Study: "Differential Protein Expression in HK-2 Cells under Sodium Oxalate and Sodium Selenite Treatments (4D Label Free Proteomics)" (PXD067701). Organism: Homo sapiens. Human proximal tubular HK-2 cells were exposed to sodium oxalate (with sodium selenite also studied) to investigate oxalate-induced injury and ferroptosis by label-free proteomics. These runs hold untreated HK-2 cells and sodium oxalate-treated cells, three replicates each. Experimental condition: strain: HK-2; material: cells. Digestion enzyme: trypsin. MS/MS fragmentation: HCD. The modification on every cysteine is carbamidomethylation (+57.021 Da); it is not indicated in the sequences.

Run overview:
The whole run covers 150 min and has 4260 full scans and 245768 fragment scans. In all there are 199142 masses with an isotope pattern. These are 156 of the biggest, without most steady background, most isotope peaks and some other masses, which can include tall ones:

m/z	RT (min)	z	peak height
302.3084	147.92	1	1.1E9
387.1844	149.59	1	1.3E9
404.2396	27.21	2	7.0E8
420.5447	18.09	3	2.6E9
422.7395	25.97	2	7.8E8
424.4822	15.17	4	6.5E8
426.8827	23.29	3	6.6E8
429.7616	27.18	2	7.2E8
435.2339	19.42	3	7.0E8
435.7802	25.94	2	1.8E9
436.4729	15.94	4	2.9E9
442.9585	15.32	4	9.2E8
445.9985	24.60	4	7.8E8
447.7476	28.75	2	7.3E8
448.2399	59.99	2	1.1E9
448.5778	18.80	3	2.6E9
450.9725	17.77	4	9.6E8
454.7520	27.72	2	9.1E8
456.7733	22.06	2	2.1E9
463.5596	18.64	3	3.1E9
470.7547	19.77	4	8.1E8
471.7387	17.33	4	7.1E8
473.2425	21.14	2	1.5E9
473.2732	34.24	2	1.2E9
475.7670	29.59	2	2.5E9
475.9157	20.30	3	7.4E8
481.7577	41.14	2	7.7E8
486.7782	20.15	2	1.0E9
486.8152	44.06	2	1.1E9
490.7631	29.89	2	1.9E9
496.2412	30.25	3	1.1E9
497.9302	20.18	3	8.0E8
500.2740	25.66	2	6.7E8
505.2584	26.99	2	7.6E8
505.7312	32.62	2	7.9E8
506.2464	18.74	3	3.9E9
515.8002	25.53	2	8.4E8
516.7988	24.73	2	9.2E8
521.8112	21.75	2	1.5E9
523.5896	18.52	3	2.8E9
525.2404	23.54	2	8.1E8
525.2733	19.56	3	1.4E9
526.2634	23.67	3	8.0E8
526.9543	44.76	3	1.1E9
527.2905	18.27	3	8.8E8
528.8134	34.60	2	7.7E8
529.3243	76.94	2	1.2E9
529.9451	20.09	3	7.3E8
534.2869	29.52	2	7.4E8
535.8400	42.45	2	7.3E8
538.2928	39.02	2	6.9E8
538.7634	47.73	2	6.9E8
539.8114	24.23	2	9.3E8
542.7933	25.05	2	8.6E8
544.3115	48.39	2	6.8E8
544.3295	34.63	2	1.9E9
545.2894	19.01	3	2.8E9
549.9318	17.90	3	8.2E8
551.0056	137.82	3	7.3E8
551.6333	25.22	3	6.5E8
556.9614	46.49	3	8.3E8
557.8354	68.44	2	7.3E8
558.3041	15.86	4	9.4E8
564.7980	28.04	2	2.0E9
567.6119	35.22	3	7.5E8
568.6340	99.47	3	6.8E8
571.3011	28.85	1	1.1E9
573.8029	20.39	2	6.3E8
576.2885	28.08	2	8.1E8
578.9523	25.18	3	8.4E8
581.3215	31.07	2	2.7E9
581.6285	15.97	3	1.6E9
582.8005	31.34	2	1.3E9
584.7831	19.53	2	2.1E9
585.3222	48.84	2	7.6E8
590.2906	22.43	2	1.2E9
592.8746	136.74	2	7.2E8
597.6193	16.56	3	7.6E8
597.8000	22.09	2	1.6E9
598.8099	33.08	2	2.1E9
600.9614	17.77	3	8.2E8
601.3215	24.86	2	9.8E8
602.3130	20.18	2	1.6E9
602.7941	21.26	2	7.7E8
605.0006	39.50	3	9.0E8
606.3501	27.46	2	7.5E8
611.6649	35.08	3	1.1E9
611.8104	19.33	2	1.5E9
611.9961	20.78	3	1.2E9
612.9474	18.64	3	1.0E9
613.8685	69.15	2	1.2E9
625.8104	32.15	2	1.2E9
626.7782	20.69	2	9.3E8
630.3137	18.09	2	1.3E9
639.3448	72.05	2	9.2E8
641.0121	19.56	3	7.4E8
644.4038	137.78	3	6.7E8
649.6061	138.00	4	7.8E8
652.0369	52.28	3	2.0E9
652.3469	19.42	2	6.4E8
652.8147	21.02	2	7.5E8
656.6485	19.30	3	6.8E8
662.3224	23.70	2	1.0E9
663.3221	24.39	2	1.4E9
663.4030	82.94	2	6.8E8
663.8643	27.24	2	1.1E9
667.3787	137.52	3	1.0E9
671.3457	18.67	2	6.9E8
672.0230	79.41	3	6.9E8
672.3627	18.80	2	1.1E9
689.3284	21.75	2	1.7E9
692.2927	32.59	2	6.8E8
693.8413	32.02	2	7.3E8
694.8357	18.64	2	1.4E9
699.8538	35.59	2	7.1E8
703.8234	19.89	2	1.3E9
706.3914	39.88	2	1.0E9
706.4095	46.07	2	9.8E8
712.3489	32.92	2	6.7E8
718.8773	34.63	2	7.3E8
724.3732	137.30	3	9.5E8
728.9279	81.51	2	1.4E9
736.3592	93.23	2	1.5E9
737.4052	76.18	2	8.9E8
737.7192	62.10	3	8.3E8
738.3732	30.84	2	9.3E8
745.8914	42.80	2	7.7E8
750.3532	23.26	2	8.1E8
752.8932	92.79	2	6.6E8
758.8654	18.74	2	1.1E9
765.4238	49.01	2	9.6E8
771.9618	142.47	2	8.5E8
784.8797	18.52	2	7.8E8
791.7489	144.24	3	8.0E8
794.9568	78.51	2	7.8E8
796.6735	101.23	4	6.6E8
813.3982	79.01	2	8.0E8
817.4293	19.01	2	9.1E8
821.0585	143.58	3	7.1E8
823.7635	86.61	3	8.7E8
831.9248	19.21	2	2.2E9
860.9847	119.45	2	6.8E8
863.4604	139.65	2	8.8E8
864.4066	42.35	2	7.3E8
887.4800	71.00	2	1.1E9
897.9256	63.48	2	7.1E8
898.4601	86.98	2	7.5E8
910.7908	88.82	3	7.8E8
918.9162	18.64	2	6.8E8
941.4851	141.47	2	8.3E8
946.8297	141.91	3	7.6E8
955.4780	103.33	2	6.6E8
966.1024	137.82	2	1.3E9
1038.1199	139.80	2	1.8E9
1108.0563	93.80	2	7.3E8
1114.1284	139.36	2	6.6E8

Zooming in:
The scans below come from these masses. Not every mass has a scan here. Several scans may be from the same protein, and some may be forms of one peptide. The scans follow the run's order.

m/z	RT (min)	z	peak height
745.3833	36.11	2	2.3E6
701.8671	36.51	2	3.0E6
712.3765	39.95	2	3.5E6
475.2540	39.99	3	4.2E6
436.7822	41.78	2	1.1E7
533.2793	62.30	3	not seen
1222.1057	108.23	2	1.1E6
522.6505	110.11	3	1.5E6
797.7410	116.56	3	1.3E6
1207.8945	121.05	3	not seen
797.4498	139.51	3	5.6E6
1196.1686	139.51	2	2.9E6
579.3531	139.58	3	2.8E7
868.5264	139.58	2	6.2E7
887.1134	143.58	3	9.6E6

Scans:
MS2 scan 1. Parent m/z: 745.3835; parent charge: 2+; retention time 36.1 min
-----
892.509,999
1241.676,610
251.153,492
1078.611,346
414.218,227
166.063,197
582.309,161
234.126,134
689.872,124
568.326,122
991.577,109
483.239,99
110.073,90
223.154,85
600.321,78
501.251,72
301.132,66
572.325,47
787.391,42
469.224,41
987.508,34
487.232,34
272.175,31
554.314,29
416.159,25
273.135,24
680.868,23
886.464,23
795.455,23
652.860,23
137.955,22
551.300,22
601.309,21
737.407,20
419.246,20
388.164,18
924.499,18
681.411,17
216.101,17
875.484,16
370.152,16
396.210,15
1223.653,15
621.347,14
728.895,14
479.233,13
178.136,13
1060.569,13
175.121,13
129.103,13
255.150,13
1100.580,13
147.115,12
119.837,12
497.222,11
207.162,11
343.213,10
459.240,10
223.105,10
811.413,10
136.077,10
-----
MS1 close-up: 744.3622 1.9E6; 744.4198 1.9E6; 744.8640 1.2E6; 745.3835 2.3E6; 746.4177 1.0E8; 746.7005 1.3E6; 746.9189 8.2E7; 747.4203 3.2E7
Matched peaks:
- 175.121: y1 +R
- 272.175: y2 +P
- 601.309: y6
- 787.391: y7 +W
- 886.464: y8 +V
- 987.508: y9 +T
- 1100.580: y10 +L
- 255.150: y2-NH3
Candidate: SSGSALTVWGTGNPR 0.90
Source protein: GDP-L-fucose synthase (GFUS, Q13630)

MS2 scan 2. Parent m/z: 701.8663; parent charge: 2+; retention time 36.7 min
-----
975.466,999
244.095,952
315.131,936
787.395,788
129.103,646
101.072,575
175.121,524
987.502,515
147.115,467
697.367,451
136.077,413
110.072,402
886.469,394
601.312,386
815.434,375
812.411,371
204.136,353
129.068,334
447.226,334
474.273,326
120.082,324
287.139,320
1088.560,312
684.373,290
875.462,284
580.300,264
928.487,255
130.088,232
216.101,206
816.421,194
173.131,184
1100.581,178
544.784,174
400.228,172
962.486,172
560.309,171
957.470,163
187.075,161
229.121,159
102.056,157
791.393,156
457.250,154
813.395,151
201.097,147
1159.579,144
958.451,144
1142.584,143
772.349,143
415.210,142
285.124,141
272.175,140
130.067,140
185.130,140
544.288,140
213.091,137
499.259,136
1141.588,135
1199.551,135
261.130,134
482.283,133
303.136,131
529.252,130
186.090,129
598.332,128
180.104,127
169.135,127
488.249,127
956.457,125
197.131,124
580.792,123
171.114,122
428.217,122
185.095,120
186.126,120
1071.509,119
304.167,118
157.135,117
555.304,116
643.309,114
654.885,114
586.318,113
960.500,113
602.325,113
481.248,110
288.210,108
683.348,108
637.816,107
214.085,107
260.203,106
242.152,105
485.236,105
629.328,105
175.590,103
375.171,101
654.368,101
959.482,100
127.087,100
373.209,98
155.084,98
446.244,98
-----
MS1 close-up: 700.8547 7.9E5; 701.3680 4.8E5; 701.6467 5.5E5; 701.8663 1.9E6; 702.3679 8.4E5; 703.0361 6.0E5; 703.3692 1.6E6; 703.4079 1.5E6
Relative to scan 1, this peptide measures about 87.03 Da lighter. Recurring here: that scan's y1, y2, y6, y7, y8, y9 and y10.
Matched peaks:
- 175.121: y1 +R
- 272.175: y2 +P
- 544.288: y5 +TGN
- 601.312: y6 +G
- 787.395: y7 +W
- 886.469: y8 +V
- 987.502: y9 +T
- 1100.581: y10 +L
- 586.318: y11²⁺ +A
- 303.136: b4
- 960.500: b10
- 214.085: b3-H2O
- 285.124: b4-H2O
- 499.259: b6-H2O
- 598.332: b7-H2O
Candidate: SGSALTVWGTGNPR 0.99
Source protein: GDP-L-fucose synthase (GFUS, Q13630)

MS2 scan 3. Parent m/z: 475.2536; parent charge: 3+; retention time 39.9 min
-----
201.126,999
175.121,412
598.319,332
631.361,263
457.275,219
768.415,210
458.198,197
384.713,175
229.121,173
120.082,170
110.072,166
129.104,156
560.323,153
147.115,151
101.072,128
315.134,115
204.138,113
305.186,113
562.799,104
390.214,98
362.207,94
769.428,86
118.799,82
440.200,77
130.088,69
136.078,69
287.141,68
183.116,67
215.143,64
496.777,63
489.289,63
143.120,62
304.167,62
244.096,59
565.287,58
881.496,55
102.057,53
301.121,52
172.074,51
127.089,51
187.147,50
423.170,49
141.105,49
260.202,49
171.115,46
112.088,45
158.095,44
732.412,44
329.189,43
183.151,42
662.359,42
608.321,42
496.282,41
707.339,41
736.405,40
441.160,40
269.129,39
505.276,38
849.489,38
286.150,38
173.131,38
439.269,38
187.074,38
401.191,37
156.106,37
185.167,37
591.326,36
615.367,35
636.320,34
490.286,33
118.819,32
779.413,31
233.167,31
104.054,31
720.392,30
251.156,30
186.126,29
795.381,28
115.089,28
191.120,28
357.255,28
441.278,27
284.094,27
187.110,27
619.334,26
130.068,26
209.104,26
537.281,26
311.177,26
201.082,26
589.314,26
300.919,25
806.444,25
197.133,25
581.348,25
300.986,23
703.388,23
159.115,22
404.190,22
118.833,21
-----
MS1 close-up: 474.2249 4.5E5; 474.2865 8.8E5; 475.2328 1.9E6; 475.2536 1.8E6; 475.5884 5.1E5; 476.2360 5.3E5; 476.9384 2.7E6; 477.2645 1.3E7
Matched peaks:
- 175.121: y1 +R
- 390.214: y4 +GAS
- 489.289: y5 +V
- 560.323: y6 +A
- 631.361: y7 +A
- 768.415: y8 +H
- 384.713: y8²⁺
- 881.496: y9 +L
- 562.799: y11²⁺ +DQ
- 598.319: y12²⁺ +A
- 229.121: b2 +DL
- 158.095: y1-NH3
- 496.282: y10-H2O²⁺
- 496.777: y10-NH3²⁺
- 589.314: y12-H2O²⁺
- 537.281: b11-H2O²⁺
- 201.126: a2
- 143.120: int(AV-CO)
- 171.115: int(AV)
- 187.074: int(AD)
- 209.104: int(HA)
- 244.096: int(DQ)
- 315.134: int(ADQ)
- 101.072: imm Q
- 110.072: imm H
- 112.088: imm R-NH3
Candidate: DLADQLHAAVGASR 0.99
Source protein: Electron transfer flavoprotein subunit alpha, mitochondrial (ETFA, P13804)

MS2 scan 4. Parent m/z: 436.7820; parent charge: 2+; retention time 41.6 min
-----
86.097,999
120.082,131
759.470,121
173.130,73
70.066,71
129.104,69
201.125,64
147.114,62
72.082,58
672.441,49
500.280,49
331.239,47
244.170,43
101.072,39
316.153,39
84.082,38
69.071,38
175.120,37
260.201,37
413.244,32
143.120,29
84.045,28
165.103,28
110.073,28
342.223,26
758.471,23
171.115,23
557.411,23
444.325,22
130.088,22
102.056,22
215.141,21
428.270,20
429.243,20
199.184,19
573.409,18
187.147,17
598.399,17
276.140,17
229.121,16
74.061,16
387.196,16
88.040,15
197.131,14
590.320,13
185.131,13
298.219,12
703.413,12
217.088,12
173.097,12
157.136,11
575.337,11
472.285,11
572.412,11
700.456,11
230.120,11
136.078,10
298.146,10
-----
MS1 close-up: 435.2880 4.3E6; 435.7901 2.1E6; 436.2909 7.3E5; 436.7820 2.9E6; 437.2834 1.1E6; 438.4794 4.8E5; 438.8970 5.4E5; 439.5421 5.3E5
Matched peaks:
- 147.114: y1 +K
- 260.201: y2 +I
- 331.239: y3 +A
- 444.325: y4 +I
- 557.411: y5 +I
- 672.441: y6 +D
- 759.470: y7 +S
- 201.125: b2 +IS
- 316.153: b3 +D
- 429.243: b4 +I
- 129.104: y1-H2O
- 130.088: y1-NH3
- 298.146: b3-H2O
- 173.130: a2
- 428.270: precursor-NH3²⁺
- 157.136: int(IA-CO)
- 185.131: int(IA)
- 229.121: int(DI)
- 298.219: int(IIA)
- 413.244: int(DIIA)
- 84.082: imm K-NH3
- 86.097: imm L/I
- 88.040: imm D
Candidate: ISDIIAIK 0.99
Source protein: Electron transfer flavoprotein subunit alpha, mitochondrial (ETFA, P13804)

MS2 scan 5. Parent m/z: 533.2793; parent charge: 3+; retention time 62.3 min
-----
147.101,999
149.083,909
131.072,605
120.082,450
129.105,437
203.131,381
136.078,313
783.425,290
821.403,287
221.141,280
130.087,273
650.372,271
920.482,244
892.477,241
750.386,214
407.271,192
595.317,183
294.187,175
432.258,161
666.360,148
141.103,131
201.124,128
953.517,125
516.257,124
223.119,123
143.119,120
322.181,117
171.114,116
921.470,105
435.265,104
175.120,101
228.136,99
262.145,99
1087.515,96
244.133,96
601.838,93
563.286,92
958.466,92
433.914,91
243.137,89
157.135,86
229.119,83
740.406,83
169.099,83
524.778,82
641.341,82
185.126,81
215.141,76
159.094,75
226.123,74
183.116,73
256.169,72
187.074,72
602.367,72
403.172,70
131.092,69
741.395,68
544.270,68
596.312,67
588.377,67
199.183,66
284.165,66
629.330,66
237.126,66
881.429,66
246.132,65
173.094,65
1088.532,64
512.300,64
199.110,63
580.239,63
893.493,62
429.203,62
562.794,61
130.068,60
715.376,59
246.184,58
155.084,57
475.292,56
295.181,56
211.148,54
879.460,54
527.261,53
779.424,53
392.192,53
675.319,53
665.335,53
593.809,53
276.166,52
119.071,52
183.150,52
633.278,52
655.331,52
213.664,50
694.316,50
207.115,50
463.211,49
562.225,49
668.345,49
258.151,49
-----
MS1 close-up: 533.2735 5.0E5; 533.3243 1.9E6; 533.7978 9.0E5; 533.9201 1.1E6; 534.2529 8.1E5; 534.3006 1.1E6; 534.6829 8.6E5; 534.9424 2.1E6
Matched peaks:
- 175.120: y1 +R
- 512.300: y4 +HLS
- 641.341: y5 +E
- 740.406: y6 +V
- 958.466: y8 +SM
- 1087.515: y9 +E
- 544.270: y9²⁺
- 593.809: y10²⁺ +V
- 629.330: y11²⁺ +A
- 715.376: y13²⁺ +TA
- 169.099: b2 +AP
- 141.103: a2
- 527.261: precursor-H2O³⁺
Candidate: APTAAVESMVEHLSR 0.75; alternatively another sequence or form 0.25
Source protein: Small ribosomal subunit protein bS6m (MRPS6, P82932), if the peptide is right

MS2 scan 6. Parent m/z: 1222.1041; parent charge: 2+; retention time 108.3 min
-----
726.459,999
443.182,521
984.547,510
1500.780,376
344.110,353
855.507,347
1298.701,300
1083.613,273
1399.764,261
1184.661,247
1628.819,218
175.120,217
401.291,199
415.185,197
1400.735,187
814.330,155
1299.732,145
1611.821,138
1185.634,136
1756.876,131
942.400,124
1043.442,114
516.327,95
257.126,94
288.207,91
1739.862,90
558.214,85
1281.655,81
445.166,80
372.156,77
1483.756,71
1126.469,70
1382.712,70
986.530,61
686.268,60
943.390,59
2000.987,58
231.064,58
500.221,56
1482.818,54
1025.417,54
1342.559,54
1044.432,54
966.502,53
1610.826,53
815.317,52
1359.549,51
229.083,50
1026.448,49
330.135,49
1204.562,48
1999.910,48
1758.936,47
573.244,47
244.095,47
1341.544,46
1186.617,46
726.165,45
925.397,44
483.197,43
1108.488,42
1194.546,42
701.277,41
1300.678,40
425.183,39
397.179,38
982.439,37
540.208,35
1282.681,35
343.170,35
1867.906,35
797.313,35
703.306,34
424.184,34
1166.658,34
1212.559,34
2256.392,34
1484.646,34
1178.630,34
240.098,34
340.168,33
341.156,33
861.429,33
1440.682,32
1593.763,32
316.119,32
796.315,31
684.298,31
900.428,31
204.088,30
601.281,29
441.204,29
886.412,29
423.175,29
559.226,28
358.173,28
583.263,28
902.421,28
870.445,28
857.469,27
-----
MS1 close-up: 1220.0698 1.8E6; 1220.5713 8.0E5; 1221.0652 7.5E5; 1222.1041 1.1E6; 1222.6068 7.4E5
Matched peaks:
- 175.120: y1 +R
- 288.207: y2 +I
- 401.291: y3 +L
- 516.327: y4 +D
- 726.459: y6 +PL
- 855.507: y7 +E
- 984.547: y8 +E
- 1083.613: y9 +V
- 1184.661: y10 +T
- 1298.701: y11 +N
- 1399.764: y12 +T
- 1500.780: y13 +T
- 1628.819: y14 +Q
- 1756.876: y15 +Q
- 815.317: b7
- 943.390: b8 +Q
- 1044.432: b9 +T
- 1166.658: y10-H2O
- 1281.655: y11-NH3
- 1382.712: y12-NH3
- 1482.818: y13-H2O
- 1483.756: y13-NH3
- 1610.826: y14-H2O
- 1611.821: y14-NH3
- 1739.862: y15-NH3
- 870.445: y15-NH3²⁺
- 1867.906: y16-NH3
- 797.313: b7-H2O
- 1342.559: b12-H2O
- 231.064: int(DD)
- 244.095: int(DQ)
- 257.126: int(QQ)
- 330.135: int(DDV)
- 358.173: int(QQT)
- 372.156: int(DQQ)
Candidate: (carb)-ADDVDQQQTTNTVEEPLDLIR 0.60; alternatively another sequence or form 0.40
Source protein: U6 snRNA-associated Sm-like protein LSm3 (LSM3, P62310), if the peptide is right

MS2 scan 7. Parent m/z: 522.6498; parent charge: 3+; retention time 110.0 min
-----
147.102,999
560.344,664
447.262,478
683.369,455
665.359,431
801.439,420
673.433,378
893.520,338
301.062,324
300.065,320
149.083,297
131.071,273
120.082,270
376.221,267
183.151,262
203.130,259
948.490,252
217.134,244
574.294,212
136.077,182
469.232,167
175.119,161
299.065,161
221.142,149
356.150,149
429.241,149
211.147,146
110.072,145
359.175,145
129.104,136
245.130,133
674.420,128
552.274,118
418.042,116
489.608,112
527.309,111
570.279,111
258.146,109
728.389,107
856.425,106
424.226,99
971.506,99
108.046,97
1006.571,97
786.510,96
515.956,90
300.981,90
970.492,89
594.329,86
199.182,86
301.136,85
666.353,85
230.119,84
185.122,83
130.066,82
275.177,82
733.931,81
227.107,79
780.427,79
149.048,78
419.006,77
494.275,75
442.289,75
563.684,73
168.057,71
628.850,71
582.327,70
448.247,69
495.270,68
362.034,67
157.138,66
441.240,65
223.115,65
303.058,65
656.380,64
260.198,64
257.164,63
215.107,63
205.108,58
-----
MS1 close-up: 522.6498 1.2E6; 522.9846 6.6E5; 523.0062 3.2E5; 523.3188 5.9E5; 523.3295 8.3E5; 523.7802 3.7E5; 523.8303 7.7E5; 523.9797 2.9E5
Matched peaks:
- 275.177: y2 +QK
- 376.221: y3 +T
- 447.262: y4 +A
- 560.344: y5 +L
- 673.433: y6 +I
- 786.510: y7 +L
- 442.289: y8²⁺ +P
- 211.147: b2 +LP
- 469.232: b4 +EE
- 582.327: b5 +L
- 683.369: b6 +T
- 780.427: b7 +P
- 893.520: b8 +L
- 1006.571: b9 +I
- 129.104: y1-H2O
- 257.164: y2-H2O
- 258.146: y2-NH3
- 429.241: y4-H2O
- 665.359: b6-H2O
- 183.151: a2
- 441.240: a4
- 356.150: int(PEE)
- 570.279: int(PEELT)
Candidate: LPEELTPLILATQK 0.99
Source protein: Electron transfer flavoprotein subunit alpha, mitochondrial (ETFA, P13804)

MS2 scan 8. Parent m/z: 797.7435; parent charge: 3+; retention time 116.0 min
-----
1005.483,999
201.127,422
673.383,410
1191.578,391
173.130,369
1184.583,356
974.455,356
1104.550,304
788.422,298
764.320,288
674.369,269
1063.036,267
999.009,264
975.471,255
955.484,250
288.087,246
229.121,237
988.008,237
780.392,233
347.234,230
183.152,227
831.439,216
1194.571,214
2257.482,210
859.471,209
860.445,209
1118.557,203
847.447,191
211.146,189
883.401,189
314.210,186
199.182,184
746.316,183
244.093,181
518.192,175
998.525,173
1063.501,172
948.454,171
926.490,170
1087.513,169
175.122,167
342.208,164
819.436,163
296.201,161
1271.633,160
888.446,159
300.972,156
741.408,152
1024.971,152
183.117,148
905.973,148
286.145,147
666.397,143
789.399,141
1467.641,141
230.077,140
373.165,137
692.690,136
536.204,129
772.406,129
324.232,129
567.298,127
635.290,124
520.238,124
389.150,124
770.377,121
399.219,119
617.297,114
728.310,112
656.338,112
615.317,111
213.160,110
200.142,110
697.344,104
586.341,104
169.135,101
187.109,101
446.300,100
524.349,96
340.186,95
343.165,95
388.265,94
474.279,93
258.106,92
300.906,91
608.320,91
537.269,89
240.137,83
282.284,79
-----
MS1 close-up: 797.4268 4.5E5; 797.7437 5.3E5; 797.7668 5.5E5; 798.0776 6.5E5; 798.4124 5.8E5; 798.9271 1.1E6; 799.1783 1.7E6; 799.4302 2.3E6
Matched peaks:
- 347.234: y3 +SIK
- 446.300: y4 +V
- 948.454: y8
- 1005.483: y9 +G
- 1104.550: y10 +V
- 1191.578: y11 +S
- 536.204: b4
- 764.320: b6 +VE
- 974.455: b8 +PI
- 1087.513: y10-NH3
- 389.150: b3-H2O
- 518.192: b4-H2O
- 746.316: b6-H2O
- 296.201: int(ILS-H2O)
- 314.210: int(ILS)
- 324.232: int(PII)
- 340.186: int(EPI)
- 343.165: int(NEV)
- 524.349: int(PIILS)
Candidate: EYNEVEPIILSVGEEDEVSIK 0.99
Source protein: GDP-L-fucose synthase (GFUS, Q13630)

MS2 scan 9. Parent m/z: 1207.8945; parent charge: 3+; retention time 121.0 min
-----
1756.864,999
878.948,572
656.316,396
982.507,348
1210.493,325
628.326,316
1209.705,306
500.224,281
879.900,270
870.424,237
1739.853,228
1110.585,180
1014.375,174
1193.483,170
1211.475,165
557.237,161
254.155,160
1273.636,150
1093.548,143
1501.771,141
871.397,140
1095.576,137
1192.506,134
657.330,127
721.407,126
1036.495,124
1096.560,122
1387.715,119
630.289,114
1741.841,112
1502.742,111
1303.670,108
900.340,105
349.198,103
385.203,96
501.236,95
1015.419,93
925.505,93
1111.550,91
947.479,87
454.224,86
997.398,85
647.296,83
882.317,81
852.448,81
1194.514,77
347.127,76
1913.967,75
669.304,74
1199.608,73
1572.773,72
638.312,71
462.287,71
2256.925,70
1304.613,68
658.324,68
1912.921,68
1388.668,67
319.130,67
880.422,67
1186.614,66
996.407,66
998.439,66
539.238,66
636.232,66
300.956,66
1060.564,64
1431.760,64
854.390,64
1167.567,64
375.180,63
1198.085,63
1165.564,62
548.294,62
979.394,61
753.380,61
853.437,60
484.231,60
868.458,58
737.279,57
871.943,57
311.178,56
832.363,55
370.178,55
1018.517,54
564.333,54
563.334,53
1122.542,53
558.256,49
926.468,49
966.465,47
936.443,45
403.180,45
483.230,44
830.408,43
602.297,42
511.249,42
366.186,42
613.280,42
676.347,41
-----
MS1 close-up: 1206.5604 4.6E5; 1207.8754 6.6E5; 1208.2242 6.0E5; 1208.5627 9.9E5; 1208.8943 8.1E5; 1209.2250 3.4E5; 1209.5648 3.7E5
Matched peaks:
- 349.198: y3 +MAK
- 462.287: y4 +L
- 563.334: y5 +T
- 721.407: y7 +GT
- 868.458: y8 +F
- 925.505: y9 +G
- 982.507: y10 +G
- 1110.585: y11 +Q
- 1273.636: y12 +Y
- 1572.773: y15 +ANN
- 830.408: y16²⁺ +S
- 1756.864: y17 +P
- 1912.921: y19 +GV
- 1304.613: y26²⁺
- 347.127: b2 +CW
- 900.340: b7
- 1014.375: b8 +N
- 1210.493: b10 +PV
- 1093.548: y11-NH3
- 628.326: y12-H2O²⁺
- 1739.853: y17-NH3
- 870.424: y17-NH3²⁺
- 1198.085: y24-NH3²⁺
- 882.317: b7-H2O
- 1192.506: b10-H2O
- 1193.483: b10-NH3
- 319.130: a2
- 370.178: int(PSAN)
- 500.224: int(PGVMD)
Candidate: CWSSDTYNPVPGVMDGVPSANNYQGGFGTTLMAK 0.90
Source protein: 3-hydroxyisobutyrate dehydrogenase, mitochondrial (HIBADH, P31937)

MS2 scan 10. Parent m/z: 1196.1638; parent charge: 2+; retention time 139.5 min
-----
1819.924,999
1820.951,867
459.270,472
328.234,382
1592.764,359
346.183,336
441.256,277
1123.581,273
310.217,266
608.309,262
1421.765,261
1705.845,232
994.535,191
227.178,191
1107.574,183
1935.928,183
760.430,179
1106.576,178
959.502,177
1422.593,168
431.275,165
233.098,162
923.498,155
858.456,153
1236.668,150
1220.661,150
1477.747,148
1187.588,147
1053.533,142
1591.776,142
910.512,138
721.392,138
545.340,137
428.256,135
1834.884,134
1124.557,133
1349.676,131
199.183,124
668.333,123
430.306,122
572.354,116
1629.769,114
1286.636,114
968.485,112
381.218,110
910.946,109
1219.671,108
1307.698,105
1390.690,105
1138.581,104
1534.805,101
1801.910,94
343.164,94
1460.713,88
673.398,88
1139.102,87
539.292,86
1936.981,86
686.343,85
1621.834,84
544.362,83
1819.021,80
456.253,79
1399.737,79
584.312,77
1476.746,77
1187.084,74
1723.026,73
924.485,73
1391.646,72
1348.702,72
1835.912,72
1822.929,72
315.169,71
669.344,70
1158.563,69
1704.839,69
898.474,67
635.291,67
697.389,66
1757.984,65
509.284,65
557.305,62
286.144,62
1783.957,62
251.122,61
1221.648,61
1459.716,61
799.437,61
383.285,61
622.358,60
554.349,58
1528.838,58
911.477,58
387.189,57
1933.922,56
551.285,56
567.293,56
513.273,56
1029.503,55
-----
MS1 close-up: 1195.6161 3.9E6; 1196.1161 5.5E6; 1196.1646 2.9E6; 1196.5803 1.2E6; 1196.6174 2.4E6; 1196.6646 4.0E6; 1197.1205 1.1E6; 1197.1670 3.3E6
Matched peaks:
- 430.306: y4
- 545.340: y5 +N(deam)
- 673.398: y7 +GA
- 760.430: y8 +S
- 923.498: y9 +Y
- 994.535: y10 +A
- 1123.581: y11 +E
- 1236.668: y12 +I
- 1307.698: y13 +A
- 1421.765: y14 +N
- 1534.805: y15 +I
- 227.178: b2 +II
- 459.270: b4 +TM
- 572.354: b5 +L
- 310.217: b3-H2O
- 441.256: b4-H2O
- 554.349: b5-H2O
- 199.183: a2
- 431.275: a4
- 544.362: a5
- 286.144: int(PTS)
- 315.169: int(SIN)
- 346.183: int(ITM)
- 513.273: int(PTSIN)
- 584.312: int(PTSINA)
Candidate: IITMLPTSINAIEAYSGAN(deam)GILK 0.98
Source protein: 3-hydroxyisobutyrate dehydrogenase, mitochondrial (HIBADH, P31937)

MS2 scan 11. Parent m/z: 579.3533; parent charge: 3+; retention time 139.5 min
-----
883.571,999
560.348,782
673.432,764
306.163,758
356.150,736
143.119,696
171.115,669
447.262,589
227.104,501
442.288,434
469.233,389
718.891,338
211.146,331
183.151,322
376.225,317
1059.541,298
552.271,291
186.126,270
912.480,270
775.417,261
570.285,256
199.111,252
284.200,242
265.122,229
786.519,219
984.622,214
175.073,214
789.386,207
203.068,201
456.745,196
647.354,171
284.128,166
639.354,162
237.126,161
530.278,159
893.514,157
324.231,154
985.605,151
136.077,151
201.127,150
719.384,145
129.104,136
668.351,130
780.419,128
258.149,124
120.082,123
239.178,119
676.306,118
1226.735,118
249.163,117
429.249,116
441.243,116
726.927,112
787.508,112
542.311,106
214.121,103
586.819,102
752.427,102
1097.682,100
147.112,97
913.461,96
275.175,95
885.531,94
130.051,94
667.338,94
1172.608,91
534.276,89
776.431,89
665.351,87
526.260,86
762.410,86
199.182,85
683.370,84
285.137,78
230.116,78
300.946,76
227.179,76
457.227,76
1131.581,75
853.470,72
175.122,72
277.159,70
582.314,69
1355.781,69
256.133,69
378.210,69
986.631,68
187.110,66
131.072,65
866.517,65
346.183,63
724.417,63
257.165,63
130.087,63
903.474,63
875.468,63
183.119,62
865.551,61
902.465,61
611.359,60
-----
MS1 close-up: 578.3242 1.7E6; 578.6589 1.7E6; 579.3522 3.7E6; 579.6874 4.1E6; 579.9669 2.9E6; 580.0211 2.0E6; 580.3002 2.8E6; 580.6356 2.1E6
Against scan 7, the neutral mass is about 170.11 Da heavier. Recurring here: that scan's y2, y3, y4, y5, y6, y7 and y8²⁺. Moved by the same mass: scan 7's b5 to 752.427 (b7 here), b6 to 853.470 (b8 here).
Matched peaks:
- 147.112: y1 +K
- 275.175: y2 +Q
- 376.225: y3 +T
- 447.262: y4 +A
- 560.348: y5 +L
- 673.432: y6 +I
- 786.519: y7 +L
- 883.571: y8 +P
- 442.288: y8²⁺
- 984.622: y9 +T
- 1226.735: y11 +EL
- 1355.781: y12 +E
- 726.927: y13²⁺ +P
- 171.115: b2 +GL
- 284.200: b3 +L
- 752.427: b7
- 853.470: b8 +T
- 129.104: y1-H2O
- 130.087: y1-NH3
- 257.165: y2-H2O
- 258.149: y2-NH3
- 429.249: y4-H2O
- 865.551: y8-H2O
- 143.119: a2
- 324.231: int(LLP)
- 356.150: int(PEE)
- 441.243: int(ELTP)
- 469.233: int(LPEE)
- 570.285: int(PEELT)
- 667.338: int(PEELTP)
Candidate: GLLPEELTPLILATQK 0.99
Source protein: Electron transfer flavoprotein subunit alpha, mitochondrial (ETFA, P13804)

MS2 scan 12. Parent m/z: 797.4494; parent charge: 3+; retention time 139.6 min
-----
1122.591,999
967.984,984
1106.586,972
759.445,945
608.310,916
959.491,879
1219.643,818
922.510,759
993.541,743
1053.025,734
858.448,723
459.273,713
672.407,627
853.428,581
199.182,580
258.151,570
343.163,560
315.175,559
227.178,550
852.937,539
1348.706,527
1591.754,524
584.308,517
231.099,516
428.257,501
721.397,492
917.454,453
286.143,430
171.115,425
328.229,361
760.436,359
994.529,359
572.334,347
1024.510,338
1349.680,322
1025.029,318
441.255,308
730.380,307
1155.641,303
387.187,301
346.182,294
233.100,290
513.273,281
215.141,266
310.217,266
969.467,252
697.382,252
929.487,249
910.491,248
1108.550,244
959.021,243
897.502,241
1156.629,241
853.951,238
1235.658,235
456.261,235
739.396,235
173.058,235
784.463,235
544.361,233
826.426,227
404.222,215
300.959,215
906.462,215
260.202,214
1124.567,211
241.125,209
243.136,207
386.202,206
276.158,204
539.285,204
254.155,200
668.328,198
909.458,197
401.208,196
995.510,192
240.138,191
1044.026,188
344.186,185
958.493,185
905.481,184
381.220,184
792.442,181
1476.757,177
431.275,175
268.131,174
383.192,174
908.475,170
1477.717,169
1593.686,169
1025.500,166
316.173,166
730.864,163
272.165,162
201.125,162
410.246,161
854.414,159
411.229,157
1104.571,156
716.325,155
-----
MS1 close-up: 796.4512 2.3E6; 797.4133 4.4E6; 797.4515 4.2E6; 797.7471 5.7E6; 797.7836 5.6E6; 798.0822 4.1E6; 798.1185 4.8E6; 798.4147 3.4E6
Against scan 10, this peptide measures about 0.99 Da lighter. The peaks in common include scan 10's b2 and b4. Shifted by that mass: scan 10's y5 to 544.361, y7 to 672.407, y8 to 759.445, y9 to 922.510, y10 to 993.541.
Matched peaks:
- 260.202: y2 +LK
- 544.361: y5 +NGI
- 672.407: y7 +GA
- 759.445: y8 +S
- 922.510: y9 +Y
- 993.541: y10 +A
- 1122.591: y11 +E
- 1235.658: y12 +I
- 227.178: b2 +II
- 328.229: b3 +T
- 459.273: b4 +M
- 1155.641: b11
- 905.481: y9-NH3
- 1104.571: y11-H2O
- 852.937: y17-NH3²⁺
- 310.217: b3-H2O
- 441.255: b4-H2O
- 199.182: a2
- 431.275: a4
- 268.131: int(PTS-H2O)
- 286.143: int(PTS)
- 346.182: int(ITM)
- 513.273: int(PTSIN)
- 584.308: int(PTSINA)
Candidate: IITMLPTSINAIEAYSGANGILK 0.90
Source protein: 3-hydroxyisobutyrate dehydrogenase, mitochondrial (HIBADH, P31937)

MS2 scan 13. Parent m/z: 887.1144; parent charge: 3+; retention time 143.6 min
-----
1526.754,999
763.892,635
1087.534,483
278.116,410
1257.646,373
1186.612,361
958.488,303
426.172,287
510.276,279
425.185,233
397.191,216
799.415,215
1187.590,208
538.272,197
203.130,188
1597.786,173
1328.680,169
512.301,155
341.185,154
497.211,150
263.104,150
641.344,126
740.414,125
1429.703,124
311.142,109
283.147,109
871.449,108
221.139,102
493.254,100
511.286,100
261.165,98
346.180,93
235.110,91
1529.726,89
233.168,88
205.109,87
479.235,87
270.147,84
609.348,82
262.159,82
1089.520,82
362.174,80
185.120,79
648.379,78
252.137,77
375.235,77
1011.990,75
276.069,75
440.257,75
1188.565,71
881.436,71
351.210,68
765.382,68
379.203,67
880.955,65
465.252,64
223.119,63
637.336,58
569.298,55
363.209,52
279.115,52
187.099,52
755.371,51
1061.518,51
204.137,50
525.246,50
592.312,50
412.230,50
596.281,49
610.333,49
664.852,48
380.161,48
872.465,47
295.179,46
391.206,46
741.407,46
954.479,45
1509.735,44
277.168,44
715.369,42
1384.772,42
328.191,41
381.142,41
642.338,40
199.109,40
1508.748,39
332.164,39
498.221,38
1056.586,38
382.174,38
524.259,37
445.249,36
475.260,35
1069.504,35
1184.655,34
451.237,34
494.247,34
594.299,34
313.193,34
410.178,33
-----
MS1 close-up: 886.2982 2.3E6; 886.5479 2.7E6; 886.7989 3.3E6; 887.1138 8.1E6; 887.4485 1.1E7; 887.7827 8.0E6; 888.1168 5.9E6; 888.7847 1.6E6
Matched peaks:
- 262.159: y2 +SR
- 375.235: y3 +L
- 512.301: y4 +H
- 641.344: y5 +E
- 740.414: y6 +V
- 871.449: y7 +M
- 958.488: y8 +S
- 1087.534: y9 +E
- 1186.612: y10 +V
- 1257.646: y11 +A
- 1328.680: y12 +A
- 664.852: y12²⁺
- 1429.703: y13 +T
- 715.369: y13²⁺
- 1526.754: y14 +P
- 763.892: y14²⁺
- 1597.786: y15 +A
- 799.415: y15²⁺
- 880.955: y16²⁺ +Y
- 954.479: y17²⁺ +F
- 1011.990: y18²⁺ +D
- 1061.518: y19²⁺ +V
- 278.116: b3 +GGY
- 425.185: b4 +F
- 538.272: b5 +L
- 637.336: b6 +V
- 1069.504: y9-H2O
- 1508.748: y14-H2O
- 1509.735: y14-NH3
- 755.371: y14-NH3²⁺
- 397.191: a4
- 510.276: a5
- 609.348: a6
- 881.436: precursor-NH3³⁺
- 199.109: int(PT)
- 235.110: int(YA)
- 252.137: int(APT-H2O)
- 263.104: int(DF)
- 270.147: int(APT)
- 283.147: int(YF-CO)
- 311.142: int(YF)
- 328.191: int(LVD)
- 332.164: int(YAP)
- 341.185: int(APTA)
- 362.174: int(VDF)
- 426.172: int(DFY)
- 440.257: int(PTAAV)
- 475.260: int(FLVD)
- 479.235: int(FYAP)
- 497.211: int(DFYA)
- 569.298: int(PTAAVE)
Candidate: GGYFLVDFYAPTAAVESMVEHLSR 0.99
Source protein: Small ribosomal subunit protein bS6m (MRPS6, P82932)

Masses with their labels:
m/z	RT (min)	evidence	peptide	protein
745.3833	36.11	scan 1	SSGSALTVWGTGNPR	GFUS
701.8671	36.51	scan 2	SGSALTVWGTGNPR	GFUS
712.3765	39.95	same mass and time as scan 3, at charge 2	DLADQLHAAVGASR	ETFA
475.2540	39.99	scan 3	DLADQLHAAVGASR	ETFA
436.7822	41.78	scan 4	ISDIIAIK	ETFA
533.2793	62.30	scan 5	APTAAVESMVEHLSR (uncertain)	MRPS6, if the peptide is right
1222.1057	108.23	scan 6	(carb)-ADDVDQQQTTNTVEEPLDLIR (uncertain)	LSM3, if the peptide is right
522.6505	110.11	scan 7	LPEELTPLILATQK	ETFA
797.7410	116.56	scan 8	EYNEVEPIILSVGEEDEVSIK	GFUS
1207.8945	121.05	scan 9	CWSSDTYNPVPGVMDGVPSANNYQGGFGTTLMAK	HIBADH
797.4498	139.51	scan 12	IITMLPTSINAIEAYSGANGILK	HIBADH
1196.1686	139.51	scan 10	IITMLPTSINAIEAYSGAN(deam)GILK	HIBADH
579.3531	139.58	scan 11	GLLPEELTPLILATQK	ETFA
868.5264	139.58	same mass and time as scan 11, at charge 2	GLLPEELTPLILATQK	ETFA
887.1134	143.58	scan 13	GGYFLVDFYAPTAAVESMVEHLSR	MRPS6

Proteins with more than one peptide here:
- Scans 1, 2 and 8: 3 peptides of GDP-L-fucose synthase (GFUS, Q13630). These scans cover residues 200-214 and 233-253 of its 321 residues.
- Scans 3, 4, 7 and 11: 4 peptides of Electron transfer flavoprotein subunit alpha, mitochondrial (ETFA, P13804). These scans cover residues 86-101, 132-139 and 236-249 of its 333 residues.
- Scans 9, 10 and 12: 2 peptides of 3-hydroxyisobutyrate dehydrogenase, mitochondrial (HIBADH, P31937). These scans cover residues 99-121 and 251-284 of its 336 residues.